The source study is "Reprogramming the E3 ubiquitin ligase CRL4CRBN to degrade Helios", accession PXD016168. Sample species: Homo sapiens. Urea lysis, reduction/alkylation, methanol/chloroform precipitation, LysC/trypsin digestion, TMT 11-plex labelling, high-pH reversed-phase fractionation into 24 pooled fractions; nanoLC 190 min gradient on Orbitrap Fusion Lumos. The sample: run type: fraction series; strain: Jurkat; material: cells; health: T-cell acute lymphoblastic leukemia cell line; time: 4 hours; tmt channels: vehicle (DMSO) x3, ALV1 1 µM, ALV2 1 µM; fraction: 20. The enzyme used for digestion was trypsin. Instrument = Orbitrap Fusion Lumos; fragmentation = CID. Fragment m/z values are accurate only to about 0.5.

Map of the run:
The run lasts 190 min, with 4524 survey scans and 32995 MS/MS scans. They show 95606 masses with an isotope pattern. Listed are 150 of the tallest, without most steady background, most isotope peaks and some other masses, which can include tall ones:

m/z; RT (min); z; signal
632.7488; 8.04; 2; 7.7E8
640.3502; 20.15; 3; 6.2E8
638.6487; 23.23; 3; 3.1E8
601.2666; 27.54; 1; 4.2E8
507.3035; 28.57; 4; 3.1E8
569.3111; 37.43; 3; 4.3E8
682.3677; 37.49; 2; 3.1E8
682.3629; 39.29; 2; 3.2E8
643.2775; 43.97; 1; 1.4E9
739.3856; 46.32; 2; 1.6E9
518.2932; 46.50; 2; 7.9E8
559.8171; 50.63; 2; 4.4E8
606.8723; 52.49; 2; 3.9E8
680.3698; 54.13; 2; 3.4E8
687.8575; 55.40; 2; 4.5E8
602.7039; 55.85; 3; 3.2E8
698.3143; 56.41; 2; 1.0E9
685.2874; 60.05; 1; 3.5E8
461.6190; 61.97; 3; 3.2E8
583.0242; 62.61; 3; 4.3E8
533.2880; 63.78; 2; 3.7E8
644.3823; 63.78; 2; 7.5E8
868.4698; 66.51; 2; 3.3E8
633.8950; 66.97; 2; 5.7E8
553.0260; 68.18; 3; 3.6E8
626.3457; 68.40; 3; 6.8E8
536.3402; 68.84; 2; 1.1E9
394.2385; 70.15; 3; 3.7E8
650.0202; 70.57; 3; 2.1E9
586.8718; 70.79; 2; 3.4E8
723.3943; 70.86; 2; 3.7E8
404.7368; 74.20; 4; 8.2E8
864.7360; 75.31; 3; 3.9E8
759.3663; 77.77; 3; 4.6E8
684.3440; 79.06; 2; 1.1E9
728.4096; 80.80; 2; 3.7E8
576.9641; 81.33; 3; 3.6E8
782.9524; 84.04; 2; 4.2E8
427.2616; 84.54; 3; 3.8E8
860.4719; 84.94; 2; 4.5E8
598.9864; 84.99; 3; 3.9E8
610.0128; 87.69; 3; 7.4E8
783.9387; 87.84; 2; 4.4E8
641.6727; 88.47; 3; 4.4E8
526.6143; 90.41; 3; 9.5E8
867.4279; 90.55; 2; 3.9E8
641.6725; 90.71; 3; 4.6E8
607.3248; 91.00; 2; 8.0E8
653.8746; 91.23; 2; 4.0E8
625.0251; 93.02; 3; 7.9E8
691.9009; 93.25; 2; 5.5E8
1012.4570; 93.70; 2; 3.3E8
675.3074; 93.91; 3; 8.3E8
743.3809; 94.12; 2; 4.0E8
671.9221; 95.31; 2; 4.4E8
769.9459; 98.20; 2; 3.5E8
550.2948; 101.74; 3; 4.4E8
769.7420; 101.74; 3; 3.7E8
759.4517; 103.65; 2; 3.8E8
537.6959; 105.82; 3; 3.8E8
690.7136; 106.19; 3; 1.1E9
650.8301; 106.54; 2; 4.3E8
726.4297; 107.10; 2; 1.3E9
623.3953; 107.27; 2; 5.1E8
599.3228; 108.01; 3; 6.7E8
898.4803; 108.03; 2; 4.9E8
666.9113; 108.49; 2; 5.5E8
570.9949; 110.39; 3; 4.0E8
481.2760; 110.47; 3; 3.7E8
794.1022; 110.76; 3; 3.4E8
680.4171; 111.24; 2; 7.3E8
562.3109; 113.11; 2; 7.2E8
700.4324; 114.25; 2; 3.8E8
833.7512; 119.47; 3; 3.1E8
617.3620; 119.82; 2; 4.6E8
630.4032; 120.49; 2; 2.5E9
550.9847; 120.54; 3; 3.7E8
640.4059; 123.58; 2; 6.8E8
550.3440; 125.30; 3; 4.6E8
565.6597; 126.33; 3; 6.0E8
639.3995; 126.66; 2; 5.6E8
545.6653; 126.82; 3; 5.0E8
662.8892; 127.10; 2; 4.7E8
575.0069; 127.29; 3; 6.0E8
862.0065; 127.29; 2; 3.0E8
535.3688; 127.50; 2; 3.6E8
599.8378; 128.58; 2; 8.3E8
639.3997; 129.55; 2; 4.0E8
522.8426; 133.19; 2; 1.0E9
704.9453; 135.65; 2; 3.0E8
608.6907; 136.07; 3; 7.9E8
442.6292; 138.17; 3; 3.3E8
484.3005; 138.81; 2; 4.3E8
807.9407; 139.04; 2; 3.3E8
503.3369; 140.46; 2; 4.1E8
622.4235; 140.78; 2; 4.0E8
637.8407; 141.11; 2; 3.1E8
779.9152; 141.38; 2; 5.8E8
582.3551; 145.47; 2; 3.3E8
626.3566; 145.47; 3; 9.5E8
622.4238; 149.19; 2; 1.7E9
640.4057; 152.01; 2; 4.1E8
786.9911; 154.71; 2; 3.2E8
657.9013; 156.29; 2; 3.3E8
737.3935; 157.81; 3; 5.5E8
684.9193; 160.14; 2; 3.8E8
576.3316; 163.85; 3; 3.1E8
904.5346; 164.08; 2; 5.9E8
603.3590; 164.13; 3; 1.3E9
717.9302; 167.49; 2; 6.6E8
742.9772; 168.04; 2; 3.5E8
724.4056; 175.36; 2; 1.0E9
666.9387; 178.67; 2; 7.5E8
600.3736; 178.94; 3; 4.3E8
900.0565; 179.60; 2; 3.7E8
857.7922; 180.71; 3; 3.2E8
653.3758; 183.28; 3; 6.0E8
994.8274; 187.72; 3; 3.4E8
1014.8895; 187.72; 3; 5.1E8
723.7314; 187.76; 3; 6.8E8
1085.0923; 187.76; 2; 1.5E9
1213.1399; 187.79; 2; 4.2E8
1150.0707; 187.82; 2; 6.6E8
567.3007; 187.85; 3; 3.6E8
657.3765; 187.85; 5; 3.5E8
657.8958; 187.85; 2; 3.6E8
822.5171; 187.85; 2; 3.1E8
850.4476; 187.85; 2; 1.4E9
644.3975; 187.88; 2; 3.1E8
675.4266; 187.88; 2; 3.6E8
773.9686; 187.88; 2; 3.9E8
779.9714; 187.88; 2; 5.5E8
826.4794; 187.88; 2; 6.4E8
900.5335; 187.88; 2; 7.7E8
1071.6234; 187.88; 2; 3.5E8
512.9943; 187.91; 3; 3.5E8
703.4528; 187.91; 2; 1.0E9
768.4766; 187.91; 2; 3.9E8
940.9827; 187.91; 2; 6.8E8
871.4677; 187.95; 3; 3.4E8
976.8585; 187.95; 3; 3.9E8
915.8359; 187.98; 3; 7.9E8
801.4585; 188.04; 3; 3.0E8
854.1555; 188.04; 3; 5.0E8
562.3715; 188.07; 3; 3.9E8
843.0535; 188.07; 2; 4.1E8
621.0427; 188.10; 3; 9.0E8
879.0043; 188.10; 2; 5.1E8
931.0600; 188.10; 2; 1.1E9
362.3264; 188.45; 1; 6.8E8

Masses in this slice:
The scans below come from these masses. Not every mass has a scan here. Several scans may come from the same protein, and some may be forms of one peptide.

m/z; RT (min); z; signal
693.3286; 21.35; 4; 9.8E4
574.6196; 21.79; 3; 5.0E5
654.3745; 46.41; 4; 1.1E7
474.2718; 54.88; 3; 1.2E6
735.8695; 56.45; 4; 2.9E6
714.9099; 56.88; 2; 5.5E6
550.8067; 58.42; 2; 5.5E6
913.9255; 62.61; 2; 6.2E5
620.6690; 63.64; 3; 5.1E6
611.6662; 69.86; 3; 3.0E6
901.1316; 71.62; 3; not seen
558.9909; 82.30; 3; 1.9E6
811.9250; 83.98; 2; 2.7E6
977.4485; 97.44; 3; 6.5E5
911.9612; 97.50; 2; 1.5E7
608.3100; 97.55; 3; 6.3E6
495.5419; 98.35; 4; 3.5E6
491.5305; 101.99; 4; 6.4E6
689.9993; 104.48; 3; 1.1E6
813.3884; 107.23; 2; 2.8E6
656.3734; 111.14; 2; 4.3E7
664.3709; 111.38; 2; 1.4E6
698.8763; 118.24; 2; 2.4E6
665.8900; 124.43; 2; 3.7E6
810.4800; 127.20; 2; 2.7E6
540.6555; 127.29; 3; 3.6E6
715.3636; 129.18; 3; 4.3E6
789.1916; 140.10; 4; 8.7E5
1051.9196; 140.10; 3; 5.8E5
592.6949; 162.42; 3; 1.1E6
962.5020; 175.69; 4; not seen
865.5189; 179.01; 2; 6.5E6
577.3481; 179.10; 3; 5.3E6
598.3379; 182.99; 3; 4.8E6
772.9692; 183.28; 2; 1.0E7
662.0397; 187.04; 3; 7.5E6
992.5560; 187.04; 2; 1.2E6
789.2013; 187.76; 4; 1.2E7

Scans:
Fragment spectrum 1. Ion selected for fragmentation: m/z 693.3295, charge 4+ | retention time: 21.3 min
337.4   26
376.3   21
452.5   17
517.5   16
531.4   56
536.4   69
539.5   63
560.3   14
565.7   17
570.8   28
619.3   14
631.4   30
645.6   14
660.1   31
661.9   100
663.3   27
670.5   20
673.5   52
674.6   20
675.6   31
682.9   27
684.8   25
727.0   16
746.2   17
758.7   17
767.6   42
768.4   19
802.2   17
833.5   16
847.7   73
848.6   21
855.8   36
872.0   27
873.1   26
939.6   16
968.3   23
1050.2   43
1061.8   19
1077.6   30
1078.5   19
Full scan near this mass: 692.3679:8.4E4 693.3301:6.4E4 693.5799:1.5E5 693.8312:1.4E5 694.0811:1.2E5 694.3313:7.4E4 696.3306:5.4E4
Ion assignments:
376.3  y1 +K[+229.1629]
536.4  y2 +C[+57.0215]
673.5  y3 +H
337.4  y3 2+
1077.6  y7
539.5  y7 2+
727.0  y10 2+ +SQC[+57.0215]
855.8  y12 2+ +PC[+57.0215]
452.5  b5 2+
531.4  b7 2+ +GT
660.1  b9 2+ +PC[+57.0215]
767.6  b11 2+ +SQ
847.7  b12 2+ +C[+57.0215]
939.6  b14 2+ +PS
968.3  b15 2+ +G
674.6  y3 13C
1078.5  y7 13C
Best hit: [+229.1629]-RPYQEGTPC[+57.0215]SQC[+57.0215]PSGYHC[+57.0215]K[+229.1629]
Confidence: 99%
Other possibilities: none close

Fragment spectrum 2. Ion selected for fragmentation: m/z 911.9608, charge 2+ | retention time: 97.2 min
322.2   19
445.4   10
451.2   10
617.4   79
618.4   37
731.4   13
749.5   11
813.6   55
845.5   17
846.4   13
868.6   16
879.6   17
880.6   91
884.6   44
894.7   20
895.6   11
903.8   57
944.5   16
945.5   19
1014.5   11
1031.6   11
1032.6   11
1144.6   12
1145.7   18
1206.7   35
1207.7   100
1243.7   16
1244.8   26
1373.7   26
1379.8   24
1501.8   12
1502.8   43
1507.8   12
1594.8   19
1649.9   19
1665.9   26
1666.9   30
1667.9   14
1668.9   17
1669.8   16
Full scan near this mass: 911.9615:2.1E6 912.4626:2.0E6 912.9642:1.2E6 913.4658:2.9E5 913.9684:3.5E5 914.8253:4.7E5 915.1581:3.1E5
Ion assignments:
322.2  y2 +FR
451.2  y3 +E
879.6  y7
1206.7  y10 +NNV
445.4  b2 +[+229.1629]-SQ
617.4  b4 +GD
731.4  b5 +N
845.5  b6 +N
944.5  b7 +V
1031.6  b8 +S
1144.6  b9 +L
1243.7  b10 +V
1501.8  b12 +EE
1014.5  b8-NH3
903.8  parent-NH3 2+
618.4  b4 13C
Best hit: [+229.1629]-SQGDNNVSLVEEFR
Confidence: 99%
Other possibilities: none close

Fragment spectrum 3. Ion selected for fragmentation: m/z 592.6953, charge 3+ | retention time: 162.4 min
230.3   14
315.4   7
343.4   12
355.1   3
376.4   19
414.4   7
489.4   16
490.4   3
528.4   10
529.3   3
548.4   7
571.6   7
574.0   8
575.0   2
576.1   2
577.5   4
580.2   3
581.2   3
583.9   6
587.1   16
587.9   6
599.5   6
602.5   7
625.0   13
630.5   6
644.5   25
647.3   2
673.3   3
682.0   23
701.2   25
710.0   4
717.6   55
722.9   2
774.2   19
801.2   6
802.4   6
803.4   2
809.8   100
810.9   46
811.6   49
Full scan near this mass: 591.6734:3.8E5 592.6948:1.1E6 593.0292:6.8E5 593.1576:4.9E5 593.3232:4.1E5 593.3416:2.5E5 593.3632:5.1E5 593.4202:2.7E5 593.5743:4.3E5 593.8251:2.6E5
Ion assignments: -
Best hit: no confident match

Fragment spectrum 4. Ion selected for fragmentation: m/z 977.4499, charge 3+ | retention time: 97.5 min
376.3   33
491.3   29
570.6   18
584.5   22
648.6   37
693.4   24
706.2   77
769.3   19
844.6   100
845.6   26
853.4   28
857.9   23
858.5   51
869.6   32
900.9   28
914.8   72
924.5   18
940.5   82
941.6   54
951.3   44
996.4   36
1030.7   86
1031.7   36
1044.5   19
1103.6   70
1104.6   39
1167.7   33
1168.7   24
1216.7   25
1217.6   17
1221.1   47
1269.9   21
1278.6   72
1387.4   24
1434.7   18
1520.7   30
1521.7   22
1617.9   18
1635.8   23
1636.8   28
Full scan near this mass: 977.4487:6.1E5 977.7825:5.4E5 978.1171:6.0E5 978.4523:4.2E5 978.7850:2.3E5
Ion assignments:
376.3  y1 +K[+229.1629]
491.3  y2 +D
693.4  y4 +SD
853.4  y5 +C[+57.0215]
940.5  y6 +S
1103.6  y7 +Y
1216.7  y8 +L
1520.7  y11 +SGC[+57.0215]
1635.8  y12 +D
951.3  y14 2+ +HQ
844.6  b5
1030.7  b6 +W
1167.7  b7 +H
584.5  b7 2+
648.6  b8 2+ +Q
706.2  b9 2+ +D
857.9  b12 2+ +SGC[+57.0215]
914.8  b13 2+ +L
996.4  b14 2+ +Y
769.3  b11-H2O 2+ or b11-NH3 2+
845.6  b5 13C
941.6  y6 13C
1031.7  b6 13C
1104.6  y7 13C
1168.7  b7 13C
1217.6  y8 13C
1521.7  y11 13C
1636.8  y12 13C
Best hit: [+229.1629]-VNC[+57.0215]IQWHQDSGC[+57.0215]LYSC[+57.0215]SDDK[+229.1629]
Confidence: 99%
Other possibilities: none close

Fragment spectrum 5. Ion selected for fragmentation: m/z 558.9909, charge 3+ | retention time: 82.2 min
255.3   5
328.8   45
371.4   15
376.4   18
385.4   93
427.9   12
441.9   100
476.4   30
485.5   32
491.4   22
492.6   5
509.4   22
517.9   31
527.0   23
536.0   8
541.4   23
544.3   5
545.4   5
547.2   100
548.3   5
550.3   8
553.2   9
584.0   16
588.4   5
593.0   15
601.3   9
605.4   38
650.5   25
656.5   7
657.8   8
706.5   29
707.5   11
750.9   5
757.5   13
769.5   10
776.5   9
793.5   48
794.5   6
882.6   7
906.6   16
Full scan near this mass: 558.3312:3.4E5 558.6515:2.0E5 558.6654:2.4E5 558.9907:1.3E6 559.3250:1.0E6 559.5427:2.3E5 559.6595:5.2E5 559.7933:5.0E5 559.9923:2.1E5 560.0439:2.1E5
Ion assignments:
376.4  y1 +K[+229.1629]
491.4  y2 +D
605.4  y3 +N
706.5  y4 +T
793.5  y5 +S
906.6  y6 +L
509.4  b3 +[+229.1629]-AAH
255.3  b3 2+
656.5  b4 +F
328.8  b4 2+
769.5  b5 +L
385.4  b5 2+
882.6  b6 +L
441.9  b6 2+
485.5  b7 2+ +S
536.0  b8 2+ +T
593.0  b9 2+ +N
650.5  b10 2+ +D
588.4  y3-NH3
776.5  y5-NH3
476.4  b7-H2O 2+
527.0  b8-H2O 2+
584.0  y8 2+ or b9-H2O 2+
553.2  parent-H2O 3+
492.6  y2 13C
707.5  y4 13C
794.5  y5 13C
Best hit: [+229.1629]-AAHFLLSTNDK[+229.1629]
Confidence: 99%
Other possibilities: none close

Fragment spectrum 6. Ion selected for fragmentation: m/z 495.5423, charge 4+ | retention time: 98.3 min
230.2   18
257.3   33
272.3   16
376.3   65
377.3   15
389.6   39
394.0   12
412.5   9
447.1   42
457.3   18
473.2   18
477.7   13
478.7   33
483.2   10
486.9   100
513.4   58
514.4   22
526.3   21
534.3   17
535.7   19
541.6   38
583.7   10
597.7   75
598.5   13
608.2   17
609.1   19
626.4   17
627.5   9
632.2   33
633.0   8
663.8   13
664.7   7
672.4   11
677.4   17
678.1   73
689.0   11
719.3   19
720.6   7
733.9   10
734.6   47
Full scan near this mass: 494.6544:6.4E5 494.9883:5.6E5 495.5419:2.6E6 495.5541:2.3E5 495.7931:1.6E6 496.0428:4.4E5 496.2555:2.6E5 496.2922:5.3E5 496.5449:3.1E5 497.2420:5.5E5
Ion assignments:
376.3  y1 +K[+229.1629]
513.4  y2 +H
257.3  y2 2+
626.4  y3 +L
394.0  y4 2+ +C[+57.0215]
412.5  b5 2+
597.7  b8 2+ +C[+57.0215]PI
677.4  b9 2+ +C[+57.0215]
733.9  b10 2+ +L
483.2  b2 or b6-H2O 2+
377.3  y1 13C
514.4  y2 13C
627.5  y3 13C
Best hit: [+229.1629]-RPLNLC[+57.0215]PIC[+57.0215]LHK[+229.1629]
Confidence: 99%
Other possibilities: none close

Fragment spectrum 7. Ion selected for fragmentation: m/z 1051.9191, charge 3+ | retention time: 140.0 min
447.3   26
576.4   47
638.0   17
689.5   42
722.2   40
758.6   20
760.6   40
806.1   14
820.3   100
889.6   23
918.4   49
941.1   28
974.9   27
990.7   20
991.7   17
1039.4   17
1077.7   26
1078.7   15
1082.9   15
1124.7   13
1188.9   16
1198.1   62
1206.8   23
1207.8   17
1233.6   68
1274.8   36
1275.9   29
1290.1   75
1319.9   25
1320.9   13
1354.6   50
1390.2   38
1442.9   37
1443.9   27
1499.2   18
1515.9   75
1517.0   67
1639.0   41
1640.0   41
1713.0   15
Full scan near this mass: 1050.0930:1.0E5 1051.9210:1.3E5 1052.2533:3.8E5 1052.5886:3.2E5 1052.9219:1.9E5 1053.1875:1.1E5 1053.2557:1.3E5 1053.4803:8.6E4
Ion assignments:
447.3  y2 +AK[+229.1629]
576.4  y3 +E
689.5  y4 +I
760.6  y5 +A
889.6  y6 +E
990.7  y7 +T
1077.7  y8 +S
1206.8  y9 +E
1319.9  y10 +I
1515.9  y12 +PV
1274.8  b10
638.0  b10 2+
1442.9  b12 +PA
722.2  b12 2+
1639.0  b14 +PV
820.3  b14 2+
918.4  b16 2+ +PV
974.9  b17 2+ +I
1039.4  b18 2+ +E
1082.9  b19 2+ +S
1233.6  b22 2+ +TEA
1290.1  b23 2+ +I
1354.6  b24 2+ +E
1390.2  b25 2+ +A
1188.9  b21-H2O 2+
758.6  b5 or y12 2+
1078.7  y8 13C
1207.8  y9 13C
1275.9  b10 13C
1320.9  y10 13C
1443.9  b12 13C
1517.0  y12 13C
1640.0  b14 13C
Best hit: [+229.1629]-RPSTSQTVSTPAPVPVIESTEAIEAK[+229.1629]
Confidence: 99%
Other possibilities: none close

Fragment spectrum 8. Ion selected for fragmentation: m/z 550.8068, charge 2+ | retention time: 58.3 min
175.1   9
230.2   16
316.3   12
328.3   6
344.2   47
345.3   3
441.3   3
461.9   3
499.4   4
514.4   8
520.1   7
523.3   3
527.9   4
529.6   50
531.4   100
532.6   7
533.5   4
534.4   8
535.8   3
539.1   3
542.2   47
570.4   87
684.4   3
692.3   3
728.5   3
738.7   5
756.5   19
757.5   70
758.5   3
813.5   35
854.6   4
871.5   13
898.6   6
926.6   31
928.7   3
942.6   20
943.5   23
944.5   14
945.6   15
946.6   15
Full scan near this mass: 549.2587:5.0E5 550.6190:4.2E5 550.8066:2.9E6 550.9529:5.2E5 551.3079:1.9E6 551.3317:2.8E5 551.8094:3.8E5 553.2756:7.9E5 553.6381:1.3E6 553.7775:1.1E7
Ion assignments:
175.1  y1 +R
345.3  y3 +GL
531.4  y4 +W
757.5  y6 +PE
344.2  b1 +[+229.1629]-N
441.3  b2 +P
570.4  b3 +E
756.5  b4 +W
813.5  b5 +G
926.6  b6 +L
328.3  y3-NH3
514.4  y4-NH3
316.3  a1
728.5  a4
898.6  a6
542.2  parent-H2O 2+
758.5  y6 13C
Best hit: [+229.1629]-NPEWGLR
Confidence: 99%
Other possibilities: none close

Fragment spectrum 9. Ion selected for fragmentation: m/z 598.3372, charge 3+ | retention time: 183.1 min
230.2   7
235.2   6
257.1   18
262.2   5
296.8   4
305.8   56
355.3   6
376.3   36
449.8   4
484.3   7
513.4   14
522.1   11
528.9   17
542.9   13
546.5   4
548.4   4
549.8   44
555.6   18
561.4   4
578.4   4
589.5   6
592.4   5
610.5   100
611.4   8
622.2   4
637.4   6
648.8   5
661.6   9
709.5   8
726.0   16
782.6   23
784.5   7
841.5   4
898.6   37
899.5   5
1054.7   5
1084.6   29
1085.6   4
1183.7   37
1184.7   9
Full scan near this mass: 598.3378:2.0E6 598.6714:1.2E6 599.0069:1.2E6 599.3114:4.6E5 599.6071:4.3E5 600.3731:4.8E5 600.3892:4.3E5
Ion assignments:
376.3  y1 +K[+229.1629]
513.4  y2 +H
257.1  y2 2+
610.5  y3 +P
305.8  y3 2+
355.3  y4 2+ +V
637.4  b3 +[+229.1629]-MYI
784.5  b4 +F
841.5  b5 +G
898.6  b6 +G
449.8  b6 2+
1084.6  b7 +W
542.9  b7 2+
1183.7  b8 +V
611.4  y3 13C
899.5  b6 13C
1085.6  b7 13C
1184.7  b8 13C
Best hit: [+229.1629]-MYIFGGWVPHK[+229.1629]
Confidence: 99%
Other possibilities: none close

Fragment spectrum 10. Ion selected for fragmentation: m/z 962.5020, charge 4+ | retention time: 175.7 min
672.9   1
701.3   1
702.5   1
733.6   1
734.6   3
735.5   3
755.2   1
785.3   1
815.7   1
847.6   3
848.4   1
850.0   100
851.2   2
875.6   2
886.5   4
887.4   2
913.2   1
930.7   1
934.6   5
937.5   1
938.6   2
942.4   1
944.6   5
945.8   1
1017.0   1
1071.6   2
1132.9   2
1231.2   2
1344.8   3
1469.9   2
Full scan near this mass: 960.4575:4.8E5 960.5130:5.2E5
Ion assignments: -
Best hit: no confident match

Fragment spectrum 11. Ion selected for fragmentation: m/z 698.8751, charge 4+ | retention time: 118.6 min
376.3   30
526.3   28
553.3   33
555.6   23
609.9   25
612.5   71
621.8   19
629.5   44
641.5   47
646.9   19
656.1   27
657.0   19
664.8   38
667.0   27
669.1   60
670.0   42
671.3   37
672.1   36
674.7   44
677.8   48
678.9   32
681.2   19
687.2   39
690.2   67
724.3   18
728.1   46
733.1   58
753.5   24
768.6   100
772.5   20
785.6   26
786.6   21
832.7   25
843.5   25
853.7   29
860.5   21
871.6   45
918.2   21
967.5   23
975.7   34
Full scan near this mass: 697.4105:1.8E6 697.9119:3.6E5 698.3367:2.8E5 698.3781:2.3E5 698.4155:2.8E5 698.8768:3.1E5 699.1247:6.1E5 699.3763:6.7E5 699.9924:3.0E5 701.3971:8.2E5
Ion assignments:
376.3  y1 +K[+229.1629]
669.1  y10 2+
733.1  y11 2+ +Q
768.6  y12 2+ +A
832.7  y13 2+ +Q
555.6  y13 3+
918.2  y15 2+ +GN
975.7  y16 2+ +D
674.7  y17 3+ +A
641.5  b4
772.5  b5 +M
843.5  b6 +A
664.8  b11 2+
785.6  b13 2+ +QL
656.1  b11-H2O 2+
612.5  y15 3+ or y9 2+
Best hit: [+229.1629]-ALVQMADGNQAQLAMSHLNGHK[+229.1629]
Confidence: 90%
Other possibilities: none close

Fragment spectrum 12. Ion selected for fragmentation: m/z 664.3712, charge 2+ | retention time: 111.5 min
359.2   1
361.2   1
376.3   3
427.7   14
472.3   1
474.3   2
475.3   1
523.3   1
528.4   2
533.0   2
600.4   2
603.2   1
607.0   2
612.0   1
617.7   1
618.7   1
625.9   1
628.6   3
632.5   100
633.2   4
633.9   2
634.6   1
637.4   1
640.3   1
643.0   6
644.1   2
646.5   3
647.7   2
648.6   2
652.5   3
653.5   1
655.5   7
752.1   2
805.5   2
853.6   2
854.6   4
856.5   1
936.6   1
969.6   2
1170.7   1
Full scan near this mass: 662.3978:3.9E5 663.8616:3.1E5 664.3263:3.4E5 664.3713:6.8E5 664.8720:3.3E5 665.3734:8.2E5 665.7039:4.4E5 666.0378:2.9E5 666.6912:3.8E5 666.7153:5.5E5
Ion assignments:
376.3  y1 +K[+229.1629]
652.5  y3 +EM[+15.9949]
655.5  parent-H2O 2+
653.5  y3 13C
Best hit: [+229.1629]-ELGFEM[+15.9949]K[+229.1629]
Confidence: 90%
Other possibilities: none close

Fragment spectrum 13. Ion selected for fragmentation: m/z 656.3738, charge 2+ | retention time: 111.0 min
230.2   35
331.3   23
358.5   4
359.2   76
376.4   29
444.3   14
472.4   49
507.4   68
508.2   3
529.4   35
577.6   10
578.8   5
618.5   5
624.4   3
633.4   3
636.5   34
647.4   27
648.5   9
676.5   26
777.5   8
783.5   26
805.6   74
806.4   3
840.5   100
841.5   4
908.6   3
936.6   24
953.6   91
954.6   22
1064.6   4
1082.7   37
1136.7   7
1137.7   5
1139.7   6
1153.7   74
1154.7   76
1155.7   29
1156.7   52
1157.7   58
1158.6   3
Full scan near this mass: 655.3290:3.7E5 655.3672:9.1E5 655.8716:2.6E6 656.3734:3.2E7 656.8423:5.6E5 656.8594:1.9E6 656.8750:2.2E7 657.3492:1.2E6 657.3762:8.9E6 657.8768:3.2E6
Ion assignments:
376.4  y1 +K[+229.1629]
507.4  y2 +M
636.5  y3 +E
783.5  y4 +F
840.5  y5 +G
953.6  y6 +L
359.2  b1 +[+229.1629]-E
472.4  b2 +L
529.4  b3 +G
676.5  b4 +F
805.6  b5 +E
936.6  b6 +M
358.5  y1-H2O
618.5  y3-H2O
331.3  a1
444.3  a2
777.5  a5
908.6  a6
647.4  parent-H2O 2+
508.2  y2 13C
806.4  b5 13C
841.5  y5 13C
954.6  y6 13C
Best hit: [+229.1629]-ELGFEMK[+229.1629]
Confidence: 99%
Other possibilities: none close

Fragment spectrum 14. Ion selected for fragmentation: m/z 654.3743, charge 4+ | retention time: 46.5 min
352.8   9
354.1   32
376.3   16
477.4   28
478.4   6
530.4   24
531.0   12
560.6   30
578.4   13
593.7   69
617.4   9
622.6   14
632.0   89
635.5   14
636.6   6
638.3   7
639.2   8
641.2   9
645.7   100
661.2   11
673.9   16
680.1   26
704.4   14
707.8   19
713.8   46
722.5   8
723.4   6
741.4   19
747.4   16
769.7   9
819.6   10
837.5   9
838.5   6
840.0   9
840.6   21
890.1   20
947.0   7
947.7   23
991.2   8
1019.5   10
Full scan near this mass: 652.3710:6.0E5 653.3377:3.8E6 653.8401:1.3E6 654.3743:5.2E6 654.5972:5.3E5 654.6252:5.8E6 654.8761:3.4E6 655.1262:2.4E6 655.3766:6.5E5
Ion assignments:
376.3  y1 +K[+229.1629]
477.4  y2 +T
578.4  y3 +T
635.5  y4 +G
722.5  y5 +S
837.5  y6 +D
530.4  b3 2+ +[+229.1629]-K[+229.1629]K[+229.1629]D
840.0  b8 2+
560.6  b8 3+
593.7  b9 3+ +V
947.0  b10 2+ +D
632.0  b10 3+
1019.5  b12 2+ +SG
680.1  b12 3+
713.8  b13 3+ +T
747.4  b14 3+ +T
617.4  y4-H2O
704.4  y5-H2O
819.6  y6-H2O
478.4  y2 13C
636.6  y4 13C
838.5  y6 13C
Best hit: [+229.1629]-K[+229.1629]K[+229.1629]DPETYEVDSGTTK[+229.1629]
Confidence: 99%
Other possibilities: none close

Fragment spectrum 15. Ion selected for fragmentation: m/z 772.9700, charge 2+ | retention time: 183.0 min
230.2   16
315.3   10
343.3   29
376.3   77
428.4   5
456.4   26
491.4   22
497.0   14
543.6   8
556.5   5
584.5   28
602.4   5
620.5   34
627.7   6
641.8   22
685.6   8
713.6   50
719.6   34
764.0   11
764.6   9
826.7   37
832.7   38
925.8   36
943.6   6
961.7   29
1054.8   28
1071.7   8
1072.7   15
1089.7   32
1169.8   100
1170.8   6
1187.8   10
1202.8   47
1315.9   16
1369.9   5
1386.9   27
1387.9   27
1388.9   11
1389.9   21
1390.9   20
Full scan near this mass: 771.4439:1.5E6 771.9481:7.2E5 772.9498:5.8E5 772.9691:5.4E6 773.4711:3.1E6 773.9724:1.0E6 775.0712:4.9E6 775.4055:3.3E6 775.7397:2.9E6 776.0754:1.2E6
Ion assignments:
376.3  y1 +K[+229.1629]
491.4  y2 +D
620.5  y3 +E
719.6  y4 +V
832.7  y5 +L
961.7  y6 +E
1089.7  y7 +Q
1202.8  y8 +L
343.3  b1 +[+229.1629]-L
456.4  b2 +L
584.5  b3 +Q
713.6  b4 +E
826.7  b5 +L
925.8  b6 +V
1054.8  b7 +E
1169.8  b8 +D
602.4  y3-H2O
943.6  y6-H2O
1071.7  y7-H2O
1072.7  y7-NH3
315.3  a1
428.4  a2
556.5  a3
685.6  a4
764.0  parent-H2O 2+
1170.8  b8 13C
Best hit: [+229.1629]-LLQELVEDK[+229.1629]
Confidence: 99%
Other possibilities: none close

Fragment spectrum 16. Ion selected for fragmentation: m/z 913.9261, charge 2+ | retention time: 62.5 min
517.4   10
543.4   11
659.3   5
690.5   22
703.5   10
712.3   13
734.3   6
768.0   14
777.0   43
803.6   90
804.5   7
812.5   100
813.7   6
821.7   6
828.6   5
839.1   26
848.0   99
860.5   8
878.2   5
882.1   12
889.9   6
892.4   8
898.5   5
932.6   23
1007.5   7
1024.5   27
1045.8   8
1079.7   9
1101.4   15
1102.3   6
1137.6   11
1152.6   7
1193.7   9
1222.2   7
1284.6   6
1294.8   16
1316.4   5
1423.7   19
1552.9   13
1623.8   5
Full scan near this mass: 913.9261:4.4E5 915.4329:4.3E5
Ion assignments:
1024.5  y9
1137.6  y10 +I
1284.6  y11 +F
543.4  b3 +[+229.1629]-NQA
690.5  b4 +F
803.6  b5 +I
932.6  b6 +E
1079.7  b7 +M[+15.9949]
1193.7  b8 +N
1294.8  b9 +T
1423.7  b10 +E
1552.9  b11 +E
1623.8  b12 +A
1007.5  y9-NH3
804.5  b5 13C
Best hit: [+229.1629]-NQAFIEM[+15.9949]NTEEAAN
Confidence: 99%
Other possibilities: none close

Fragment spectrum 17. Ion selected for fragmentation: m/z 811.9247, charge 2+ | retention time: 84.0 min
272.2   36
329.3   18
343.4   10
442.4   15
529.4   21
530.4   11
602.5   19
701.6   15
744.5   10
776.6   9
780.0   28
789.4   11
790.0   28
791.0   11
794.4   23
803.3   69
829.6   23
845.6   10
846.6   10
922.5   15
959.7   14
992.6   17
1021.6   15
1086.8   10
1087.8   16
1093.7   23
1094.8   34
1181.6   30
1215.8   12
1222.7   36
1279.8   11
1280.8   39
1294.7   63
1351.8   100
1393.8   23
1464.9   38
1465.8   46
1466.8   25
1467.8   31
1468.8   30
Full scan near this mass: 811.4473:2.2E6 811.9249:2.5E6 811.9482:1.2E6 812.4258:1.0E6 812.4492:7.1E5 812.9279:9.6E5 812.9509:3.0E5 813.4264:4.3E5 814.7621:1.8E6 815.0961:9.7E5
Ion assignments:
272.2  y2 +PR
794.4  y6
922.5  y7 +Q
1021.6  y8 +V
1181.6  y9 +C[+57.0215]
1294.7  y10 +L
329.3  b1 +[+229.1629]-V
442.4  b2 +L
602.5  b3 +C[+57.0215]
701.6  b4 +V
829.6  b5 +Q
992.6  b6 +Y
1093.7  b7 +T
1222.7  b8 +E
1351.8  b9 +E
803.3  parent-H2O 2+
Best hit: [+229.1629]-VLC[+57.0215]VQYTEEPR
Confidence: 99%
Other possibilities: none close

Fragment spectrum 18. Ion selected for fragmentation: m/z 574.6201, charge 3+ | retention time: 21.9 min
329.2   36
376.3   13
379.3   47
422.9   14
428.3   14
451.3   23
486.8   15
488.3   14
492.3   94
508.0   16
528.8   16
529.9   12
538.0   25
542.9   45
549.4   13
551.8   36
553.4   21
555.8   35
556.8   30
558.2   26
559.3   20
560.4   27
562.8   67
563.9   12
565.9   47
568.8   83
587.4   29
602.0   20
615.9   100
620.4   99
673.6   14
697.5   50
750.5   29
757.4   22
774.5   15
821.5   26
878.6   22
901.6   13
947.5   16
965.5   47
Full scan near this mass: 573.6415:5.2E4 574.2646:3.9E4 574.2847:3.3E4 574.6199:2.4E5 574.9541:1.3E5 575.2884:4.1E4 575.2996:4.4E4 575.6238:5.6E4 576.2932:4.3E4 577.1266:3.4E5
Ion assignments:
329.2  y3 +PGR
492.3  y4 +Y
620.4  y5 +Q
757.4  y6 +H
379.3  y6 2+
422.9  y7 2+ +S
901.6  y8 +G
451.3  y8 2+
486.8  y9 2+ +A
488.3  b2 +[+229.1629]-EE
587.4  b3 +V
750.5  b4 +Y
821.5  b5 +A
878.6  b6 +G
965.5  b7 +S
551.8  b8 2+ +H
615.9  b9 2+ +Q
697.5  b10 2+ +Y
774.5  b12 2+ +PG
673.6  y12-H2O 2+
947.5  b7-H2O
542.9  b8-H2O 2+
Best hit: [+229.1629]-EEVYAGSHQYPGR
Confidence: 99%
Other possibilities: none close

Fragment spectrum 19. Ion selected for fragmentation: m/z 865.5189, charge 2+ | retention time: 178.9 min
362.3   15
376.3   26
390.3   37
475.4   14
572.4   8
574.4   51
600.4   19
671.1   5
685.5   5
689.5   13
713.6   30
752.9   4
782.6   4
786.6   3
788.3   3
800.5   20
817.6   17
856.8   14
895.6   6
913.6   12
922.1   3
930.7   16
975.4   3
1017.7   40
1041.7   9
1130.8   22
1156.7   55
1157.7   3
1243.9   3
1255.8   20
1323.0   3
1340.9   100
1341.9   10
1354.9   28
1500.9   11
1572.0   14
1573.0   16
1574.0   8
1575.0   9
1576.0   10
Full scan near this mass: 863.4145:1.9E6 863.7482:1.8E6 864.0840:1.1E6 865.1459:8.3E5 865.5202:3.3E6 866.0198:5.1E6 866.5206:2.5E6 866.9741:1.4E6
Ion assignments:
376.3  y1 +K[+229.1629]
475.4  y2 +V
574.4  y3 +V
689.5  y4 +D
817.6  y5 +Q
930.7  y6 +L
1017.7  y7 +S
1130.8  y8 +L
1243.9  y9 +I
1340.9  y10 +P
671.1  y10 2+
390.3  b1 +[+229.1629]-C[+57.0215]
600.4  b3 +PI
713.6  b4 +L
800.5  b5 +S
913.6  b6 +L
1041.7  b7 +Q
1156.7  b8 +D
1255.8  b9 +V
1354.9  b10 +V
1323.0  y10-H2O
782.6  b5-H2O
895.6  b6-H2O
362.3  a1
572.4  a3
685.5  a4
856.8  parent-H2O 2+
1157.7  b8 13C
1341.9  y10 13C
Best hit: [+229.1629]-C[+57.0215]PILSLQDVVK[+229.1629]
Confidence: 99%
Other possibilities: none close

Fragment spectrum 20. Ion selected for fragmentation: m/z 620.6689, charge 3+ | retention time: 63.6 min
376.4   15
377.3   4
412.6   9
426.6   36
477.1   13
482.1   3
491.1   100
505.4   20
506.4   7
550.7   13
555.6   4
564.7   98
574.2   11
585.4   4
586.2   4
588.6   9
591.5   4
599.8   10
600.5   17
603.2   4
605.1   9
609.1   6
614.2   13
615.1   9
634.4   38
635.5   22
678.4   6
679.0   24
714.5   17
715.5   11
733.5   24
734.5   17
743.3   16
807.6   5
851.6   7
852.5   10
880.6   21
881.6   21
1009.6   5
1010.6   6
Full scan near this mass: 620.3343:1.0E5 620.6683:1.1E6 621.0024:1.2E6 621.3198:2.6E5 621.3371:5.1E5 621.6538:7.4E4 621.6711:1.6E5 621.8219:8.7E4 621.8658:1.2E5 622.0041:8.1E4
Ion assignments:
376.4  y1 +K[+229.1629]
505.4  y2 +E
634.4  y3 +E
733.5  y4 +V
880.6  y5 +F
1009.6  y6 +E
574.2  y7 2+ +H
585.4  b4
714.5  b5 +E
851.6  b6 +H
426.6  b6 2+
491.1  b7 2+ +E
564.7  b8 2+ +F
614.2  b9 2+ +V
678.4  b10 2+ +E
743.3  b11 2+ +E
605.1  b9-H2O 2+
377.3  y1 13C
506.4  y2 13C
Best hit: [+229.1629]-ANLGEHEFVEEK[+229.1629]
Confidence: 99%
Other possibilities: none close

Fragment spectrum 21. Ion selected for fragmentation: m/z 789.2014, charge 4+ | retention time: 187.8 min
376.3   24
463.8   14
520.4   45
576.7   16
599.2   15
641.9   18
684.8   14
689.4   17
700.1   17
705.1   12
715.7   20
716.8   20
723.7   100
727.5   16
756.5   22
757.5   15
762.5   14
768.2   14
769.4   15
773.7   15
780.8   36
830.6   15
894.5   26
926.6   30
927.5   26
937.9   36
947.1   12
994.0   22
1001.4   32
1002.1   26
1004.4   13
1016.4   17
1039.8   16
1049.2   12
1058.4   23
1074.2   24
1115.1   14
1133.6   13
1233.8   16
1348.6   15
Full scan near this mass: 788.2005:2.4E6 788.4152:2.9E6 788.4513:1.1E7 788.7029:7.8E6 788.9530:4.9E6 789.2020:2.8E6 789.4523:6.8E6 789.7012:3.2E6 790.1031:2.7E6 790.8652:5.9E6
Ion assignments: -
Best hit: unidentified

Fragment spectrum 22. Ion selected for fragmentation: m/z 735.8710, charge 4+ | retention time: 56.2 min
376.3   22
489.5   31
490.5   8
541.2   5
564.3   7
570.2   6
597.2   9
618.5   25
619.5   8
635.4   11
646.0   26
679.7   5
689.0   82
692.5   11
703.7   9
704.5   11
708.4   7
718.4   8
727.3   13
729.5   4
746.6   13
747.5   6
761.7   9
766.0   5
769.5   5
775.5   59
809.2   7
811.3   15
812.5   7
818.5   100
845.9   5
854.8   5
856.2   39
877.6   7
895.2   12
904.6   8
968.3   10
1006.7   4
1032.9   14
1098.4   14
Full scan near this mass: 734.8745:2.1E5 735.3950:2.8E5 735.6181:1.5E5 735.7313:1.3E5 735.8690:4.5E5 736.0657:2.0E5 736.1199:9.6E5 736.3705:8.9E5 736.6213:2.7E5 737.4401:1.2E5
Ion assignments:
376.3  y1 +K[+229.1629]
489.5  y2 +L
618.5  y3 +E
746.6  y4 +Q
877.6  y5 +M
1006.7  y6 +E
761.7  b12 2+
811.3  b13 2+ +V
854.8  b14 2+ +S
968.3  b16 2+ +VQ
646.0  b16 3+
1032.9  b17 2+ +E
689.0  b17 3+
1098.4  b18 2+ +M
775.5  b19 3+ +Q
818.5  b20 3+ +E
856.2  b21 3+ +L
895.2  b15-H2O 2+
490.5  y2 13C
619.5  y3 13C
Best hit: [+229.1629]-SAQSSGDHQEQHVSVQEMQELK[+229.1629]
Confidence: 99%
Other possibilities: none close

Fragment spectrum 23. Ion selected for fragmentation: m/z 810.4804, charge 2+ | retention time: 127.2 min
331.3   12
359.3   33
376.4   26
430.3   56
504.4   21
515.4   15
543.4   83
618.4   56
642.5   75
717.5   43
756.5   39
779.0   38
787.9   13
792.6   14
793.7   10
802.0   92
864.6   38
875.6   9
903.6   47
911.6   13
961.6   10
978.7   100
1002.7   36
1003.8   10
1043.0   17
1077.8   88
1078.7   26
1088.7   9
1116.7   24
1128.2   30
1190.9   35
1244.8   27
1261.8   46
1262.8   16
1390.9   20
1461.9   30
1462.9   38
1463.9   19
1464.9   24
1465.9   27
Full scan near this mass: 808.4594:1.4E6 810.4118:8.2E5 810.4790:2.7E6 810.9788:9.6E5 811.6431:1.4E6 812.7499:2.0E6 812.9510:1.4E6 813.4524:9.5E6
Ion assignments:
376.4  y1 +K[+229.1629]
504.4  y2 +Q
618.4  y3 +N
717.5  y4 +V
864.6  y5 +F
978.7  y6 +N
1077.8  y7 +V
1190.9  y8 +I
1261.8  y9 +A
359.3  b1 +[+229.1629]-E
430.3  b2 +A
543.4  b3 +I
642.5  b4 +V
756.5  b5 +N
903.6  b6 +F
1002.7  b7 +V
1116.7  b8 +N
1244.8  b9 +Q
961.6  y6-NH3
331.3  a1
515.4  a3
875.6  a6
1088.7  a8
802.0  parent-H2O 2+
1003.8  b7 13C
1078.7  y7 13C
1262.8  y9 13C
Best hit: [+229.1629]-EAIVNFVNQK[+229.1629]
Confidence: 99%
Other possibilities: none close

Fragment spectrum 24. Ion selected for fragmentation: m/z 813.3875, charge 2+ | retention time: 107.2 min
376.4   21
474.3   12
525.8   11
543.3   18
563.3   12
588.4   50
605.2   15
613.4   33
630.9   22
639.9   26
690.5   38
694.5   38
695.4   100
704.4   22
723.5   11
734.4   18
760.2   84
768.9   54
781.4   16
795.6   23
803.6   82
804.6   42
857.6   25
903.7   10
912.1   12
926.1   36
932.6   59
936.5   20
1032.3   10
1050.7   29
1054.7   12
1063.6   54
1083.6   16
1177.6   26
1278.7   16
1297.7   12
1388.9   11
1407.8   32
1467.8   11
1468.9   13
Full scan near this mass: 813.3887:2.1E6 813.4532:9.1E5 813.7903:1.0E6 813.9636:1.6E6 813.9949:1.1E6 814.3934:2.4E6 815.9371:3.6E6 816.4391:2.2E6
Against scan 16, this peptide measures about 201.08 Da lighter. Recurring here: that scan's b3, b4, b5 and b6. Moved by the same mass: scan 16's y10 to 936.5 (y8 here), y11 to 1083.6 (y9 here).
Ion assignments:
563.3  y5
694.5  y6 +M
936.5  y8 +IE
1083.6  y9 +F
543.3  b3 +[+229.1629]-NQA
690.5  b4 +F
803.6  b5 +I
932.6  b6 +E
1063.6  b7 +M
1177.6  b8 +N
1278.7  b9 +T
1407.8  b10 +E
Best hit: [+229.1629]-NQAFIEMNTEEA
Confidence: 99%
Other possibilities: none close

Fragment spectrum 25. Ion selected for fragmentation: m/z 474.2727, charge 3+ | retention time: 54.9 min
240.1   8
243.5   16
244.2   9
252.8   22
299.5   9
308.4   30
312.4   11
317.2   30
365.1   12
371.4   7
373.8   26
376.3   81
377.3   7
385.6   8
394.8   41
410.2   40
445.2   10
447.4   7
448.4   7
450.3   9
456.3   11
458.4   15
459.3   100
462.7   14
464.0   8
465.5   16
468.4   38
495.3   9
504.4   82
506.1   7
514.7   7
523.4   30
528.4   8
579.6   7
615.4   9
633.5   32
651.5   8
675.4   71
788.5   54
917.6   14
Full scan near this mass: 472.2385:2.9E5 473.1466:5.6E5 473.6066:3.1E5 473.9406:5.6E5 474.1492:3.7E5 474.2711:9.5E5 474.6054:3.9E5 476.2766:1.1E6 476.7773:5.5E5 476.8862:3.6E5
Ion assignments:
376.3  y1 +K[+229.1629]
504.4  y2 +Q
252.8  y2 2+
633.5  y3 +E
317.2  y3 2+
373.8  y4 2+ +I
447.4  y5 2+ +F
528.4  b4
675.4  b5 +F
788.5  b6 +I
394.8  b6 2+
917.6  b7 +E
459.3  b7 2+
523.4  b8 2+ +Q
615.4  y3-H2O
450.3  b7-H2O 2+
468.4  parent-H2O 3+
377.3  y1 13C
Best hit: REELFIEQK[+229.1629]
Confidence: 99%
Other possibilities: none close

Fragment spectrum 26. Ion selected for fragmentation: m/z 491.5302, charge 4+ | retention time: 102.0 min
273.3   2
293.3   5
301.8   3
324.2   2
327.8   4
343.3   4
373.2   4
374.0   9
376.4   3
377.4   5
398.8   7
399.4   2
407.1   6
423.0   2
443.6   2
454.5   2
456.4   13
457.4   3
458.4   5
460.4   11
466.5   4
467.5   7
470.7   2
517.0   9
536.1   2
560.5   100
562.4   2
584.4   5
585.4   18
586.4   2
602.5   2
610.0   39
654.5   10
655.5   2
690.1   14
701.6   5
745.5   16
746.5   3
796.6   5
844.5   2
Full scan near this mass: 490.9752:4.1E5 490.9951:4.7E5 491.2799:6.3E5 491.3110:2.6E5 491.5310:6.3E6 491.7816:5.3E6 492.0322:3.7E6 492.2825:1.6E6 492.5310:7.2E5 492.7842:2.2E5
Ion assignments:
376.4  y1 +K[+229.1629]
562.4  y2 +W
796.6  y4 +PH
398.8  y4 2+
517.0  y6 2+ +VH
560.5  y7 2+ +S
374.0  y7 3+
610.0  y8 2+ +V
690.1  y9 2+ +C[+57.0215]
460.4  y9 3+
343.3  b1 +[+229.1629]-I
456.4  b2 +I
585.4  b3 +E
745.5  b4 +C[+57.0215]
844.5  b5 +V
466.5  b6 2+ +S
584.4  b8 2+ +VH
701.6  b10 2+ +PH
586.4  b3 13C
746.5  b4 13C
Best hit: [+229.1629]-IIEC[+57.0215]VSVHPHWK[+229.1629]
Confidence: 99%
Other possibilities: none close

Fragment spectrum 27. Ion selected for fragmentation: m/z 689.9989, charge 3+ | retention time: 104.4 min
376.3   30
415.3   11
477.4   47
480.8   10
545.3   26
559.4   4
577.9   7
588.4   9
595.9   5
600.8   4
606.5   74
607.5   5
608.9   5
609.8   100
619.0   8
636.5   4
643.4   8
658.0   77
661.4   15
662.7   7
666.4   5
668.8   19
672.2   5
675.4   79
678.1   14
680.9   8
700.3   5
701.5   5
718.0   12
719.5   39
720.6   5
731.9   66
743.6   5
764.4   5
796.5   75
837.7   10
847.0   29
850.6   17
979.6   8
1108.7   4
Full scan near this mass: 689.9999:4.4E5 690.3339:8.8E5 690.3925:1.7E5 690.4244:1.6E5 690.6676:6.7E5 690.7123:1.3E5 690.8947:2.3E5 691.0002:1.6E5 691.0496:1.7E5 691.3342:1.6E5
Ion assignments:
376.3  y1 +K[+229.1629]
477.4  y2 +T
606.5  y3 +E
719.5  y4 +I
850.6  y5 +M
979.6  y6 +E
1108.7  y7 +E
700.3  b4
415.3  b5 2+ +E
480.8  b6 2+ +M
609.8  b8 2+ +EE
675.4  b9 2+ +M
731.9  b10 2+ +I
796.5  b11 2+ +E
847.0  b12 2+ +T
588.4  y3-H2O
600.8  b8-H2O 2+
666.4  b9-H2O 2+
545.3  b7 2+ or b3-H2O
607.5  y3 13C
720.6  y4 13C
Best hit: [+229.1629]-DAM[+15.9949]HEMEEMIETK[+229.1629]
Confidence: 85%
Other possibilities: [+229.1629]-DAMHEM[+15.9949]EEMIETK[+229.1629] (prob. 15%)
Localization is not certain.

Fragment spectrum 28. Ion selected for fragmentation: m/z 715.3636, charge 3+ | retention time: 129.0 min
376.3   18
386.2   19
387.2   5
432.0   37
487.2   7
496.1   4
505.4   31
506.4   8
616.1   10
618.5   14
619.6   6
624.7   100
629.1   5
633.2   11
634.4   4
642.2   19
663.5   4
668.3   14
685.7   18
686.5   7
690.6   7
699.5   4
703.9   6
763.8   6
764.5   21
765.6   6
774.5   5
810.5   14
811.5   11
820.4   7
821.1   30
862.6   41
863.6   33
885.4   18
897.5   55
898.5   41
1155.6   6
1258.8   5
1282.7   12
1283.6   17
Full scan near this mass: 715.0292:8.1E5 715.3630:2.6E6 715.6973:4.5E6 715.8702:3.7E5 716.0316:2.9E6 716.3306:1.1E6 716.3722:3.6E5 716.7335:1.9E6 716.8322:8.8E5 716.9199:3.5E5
Ion assignments:
376.3  y1 +K[+229.1629]
505.4  y2 +E
618.5  y3 +L
862.6  y5 +PF
432.0  y5 2+
496.1  y6 2+ +Q
624.7  y8 2+ +PC[+57.0215]
668.3  y9 2+ +S
663.5  b5
810.5  b6 +F
897.5  b7 +S
1282.7  b10 +PC[+57.0215]Q
642.2  b10 2+
690.6  b11 2+ +P
820.4  b13 2+ +FL
633.2  b10-H2O 2+
506.4  y2 13C
619.6  y3 13C
Best hit: [+229.1629]-DSSGSFSPC[+57.0215]QPFLEK[+229.1629]
Confidence: 99%
Other possibilities: none close

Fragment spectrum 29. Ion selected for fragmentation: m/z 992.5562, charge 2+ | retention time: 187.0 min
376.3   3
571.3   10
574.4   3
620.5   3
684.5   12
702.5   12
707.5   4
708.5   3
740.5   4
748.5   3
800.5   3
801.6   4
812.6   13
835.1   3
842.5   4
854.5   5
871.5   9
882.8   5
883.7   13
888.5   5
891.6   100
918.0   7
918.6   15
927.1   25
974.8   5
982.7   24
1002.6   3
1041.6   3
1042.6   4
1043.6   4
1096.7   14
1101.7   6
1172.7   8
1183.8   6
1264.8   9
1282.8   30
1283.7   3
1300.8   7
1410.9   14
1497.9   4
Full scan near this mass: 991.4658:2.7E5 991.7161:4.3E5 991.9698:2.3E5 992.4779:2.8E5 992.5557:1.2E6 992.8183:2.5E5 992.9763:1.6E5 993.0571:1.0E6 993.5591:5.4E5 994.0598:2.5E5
Ion assignments:
574.4  y6
702.5  y7 +Q
801.6  y8 +V
888.5  y9 +S
1002.6  y10 +N
1101.7  y11 +V
1172.7  y12 +A
1300.8  y13 +Q
571.3  b4
684.5  b5 +L
812.6  b6 +Q
883.7  b7 +A
982.7  b8 +V
1096.7  b9 +N
1183.8  b10 +S
1282.8  b11 +V
1410.9  b12 +Q
1497.9  b13 +S
871.5  y9-NH3
1264.8  b11-H2O
Best hit: [+229.1629]-AQAALQAVNSVQSGNLAL
Confidence: 99%
Other possibilities: none close

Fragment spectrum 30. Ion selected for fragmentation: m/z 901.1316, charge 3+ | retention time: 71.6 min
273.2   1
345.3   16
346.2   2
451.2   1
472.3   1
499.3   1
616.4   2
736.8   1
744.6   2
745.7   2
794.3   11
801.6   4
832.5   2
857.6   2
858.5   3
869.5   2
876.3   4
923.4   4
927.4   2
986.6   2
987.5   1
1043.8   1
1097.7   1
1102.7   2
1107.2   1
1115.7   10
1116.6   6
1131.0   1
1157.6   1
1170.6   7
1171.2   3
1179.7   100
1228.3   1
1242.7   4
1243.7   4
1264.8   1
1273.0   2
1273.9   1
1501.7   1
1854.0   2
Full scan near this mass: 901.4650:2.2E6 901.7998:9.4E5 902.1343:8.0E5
Ion assignments:
472.3  y4
616.4  y6 +GS
857.6  y8 +LQ
986.6  y9 +E
927.4  y18 2+
345.3  b1 +[+229.1629]-D
499.3  b3 +PG
1242.7  b11
858.5  b15 2+
923.4  b16 2+ +E
794.3  b14 2+ or y15 2+
1115.7  b20 2+ or y10
987.5  y9 13C
Best hit: [+229.1629]-DPGPPRPPAGATQDEELQGSPLSR
Confidence: 99%
Other possibilities: none close

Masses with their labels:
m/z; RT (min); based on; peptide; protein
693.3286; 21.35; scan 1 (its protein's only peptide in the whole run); [+229.1629]-RPYQEGTPC[+57.0215]SQC[+57.0215]PSGYHC[+57.0215]K[+229.1629]; PI16 (rests on one peptide)
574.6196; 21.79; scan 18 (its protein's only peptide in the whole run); [+229.1629]-EEVYAGSHQYPGR; ACBD3 (rests on one peptide)
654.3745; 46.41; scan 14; [+229.1629]-K[+229.1629]K[+229.1629]DPETYEVDSGTTK[+229.1629]; POLR1F
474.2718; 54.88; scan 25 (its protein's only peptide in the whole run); REELFIEQK[+229.1629]; NOL7 (rests on one peptide)
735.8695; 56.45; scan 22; [+229.1629]-SAQSSGDHQEQHVSVQEMQELK[+229.1629]; TPR
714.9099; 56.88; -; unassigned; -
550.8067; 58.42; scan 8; [+229.1629]-NPEWGLR; METTL26
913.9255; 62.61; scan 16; [+229.1629]-NQAFIEM[+15.9949]NTEEAAN; PTBP1
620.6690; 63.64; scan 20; [+229.1629]-ANLGEHEFVEEK[+229.1629]; SAE1
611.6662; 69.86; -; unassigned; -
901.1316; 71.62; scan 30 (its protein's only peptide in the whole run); [+229.1629]-DPGPPRPPAGATQDEELQGSPLSR; PLEKHG4 (rests on one peptide)
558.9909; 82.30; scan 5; [+229.1629]-AAHFLLSTNDK[+229.1629]; PPP2R2D
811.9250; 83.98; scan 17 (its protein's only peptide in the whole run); [+229.1629]-VLC[+57.0215]VQYTEEPR; DNAJC9 (rests on one peptide)
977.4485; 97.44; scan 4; [+229.1629]-VNC[+57.0215]IQWHQDSGC[+57.0215]LYSC[+57.0215]SDDK[+229.1629]; WDR43
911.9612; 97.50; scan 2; [+229.1629]-SQGDNNVSLVEEFR; USP3
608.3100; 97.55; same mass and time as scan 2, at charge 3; [+229.1629]-SQGDNNVSLVEEFR; USP3
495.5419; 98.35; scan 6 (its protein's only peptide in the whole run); [+229.1629]-RPLNLC[+57.0215]PIC[+57.0215]LHK[+229.1629]; AMZ2 (rests on one peptide)
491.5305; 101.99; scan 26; [+229.1629]-IIEC[+57.0215]VSVHPHWK[+229.1629]; TTI1
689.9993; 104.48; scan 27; [+229.1629]-DAM[+15.9949]HEMEEMIETK[+229.1629] (site uncertain); NOP14
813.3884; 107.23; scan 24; [+229.1629]-NQAFIEMNTEEA; PTBP1
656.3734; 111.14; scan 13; [+229.1629]-ELGFEMK[+229.1629]; NOP14
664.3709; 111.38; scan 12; [+229.1629]-ELGFEM[+15.9949]K[+229.1629]; NOP14
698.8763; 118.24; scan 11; [+229.1629]-ALVQMADGNQAQLAMSHLNGHK[+229.1629]; PTBP1
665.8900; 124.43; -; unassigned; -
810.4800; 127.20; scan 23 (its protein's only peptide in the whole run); [+229.1629]-EAIVNFVNQK[+229.1629]; PARVG (rests on one peptide)
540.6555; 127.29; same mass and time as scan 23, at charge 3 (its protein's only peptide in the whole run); [+229.1629]-EAIVNFVNQK[+229.1629]; PARVG (rests on one peptide)
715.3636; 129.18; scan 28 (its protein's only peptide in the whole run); [+229.1629]-DSSGSFSPC[+57.0215]QPFLEK[+229.1629]; C15orf39 (rests on one peptide)
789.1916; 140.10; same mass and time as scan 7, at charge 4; [+229.1629]-RPSTSQTVSTPAPVPVIESTEAIEAK[+229.1629]; TPR
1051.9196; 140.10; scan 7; [+229.1629]-RPSTSQTVSTPAPVPVIESTEAIEAK[+229.1629]; TPR
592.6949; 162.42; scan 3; unassigned; -
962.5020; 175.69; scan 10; unassigned; -
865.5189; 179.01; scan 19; [+229.1629]-C[+57.0215]PILSLQDVVK[+229.1629]; NOP14
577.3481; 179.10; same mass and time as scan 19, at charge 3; [+229.1629]-C[+57.0215]PILSLQDVVK[+229.1629]; NOP14
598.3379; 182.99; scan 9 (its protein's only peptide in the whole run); [+229.1629]-MYIFGGWVPHK[+229.1629]; HCFC2 (rests on one peptide)
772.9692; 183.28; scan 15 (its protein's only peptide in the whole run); [+229.1629]-LLQELVEDK[+229.1629]; AMBRA1 (rests on one peptide)
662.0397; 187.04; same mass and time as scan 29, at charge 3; [+229.1629]-AQAALQAVNSVQSGNLAL; PTBP1
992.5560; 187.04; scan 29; [+229.1629]-AQAALQAVNSVQSGNLAL; PTBP1
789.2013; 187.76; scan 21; unassigned; -

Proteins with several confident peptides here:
- Scans 7 and 22: 2 peptides of Nucleoprotein TPR (TPR, P12270). These scans cover residues 644-669 and 1459-1480 of its 2363 residues.
- Scans 11, 16, 24 and 29: 4 peptides of Polypyrimidine tract-binding protein 1 (PTBP1, P26599). These scans cover residues 95-108, 147-164 and 403-424 of its 557 residues.
- Scans 12, 13, 19 and 27: 3 peptides of Nucleolar protein 14 (NOP14, P78316). These scans cover residues 259-265, 523-535 and 580-590 of its 857 residues.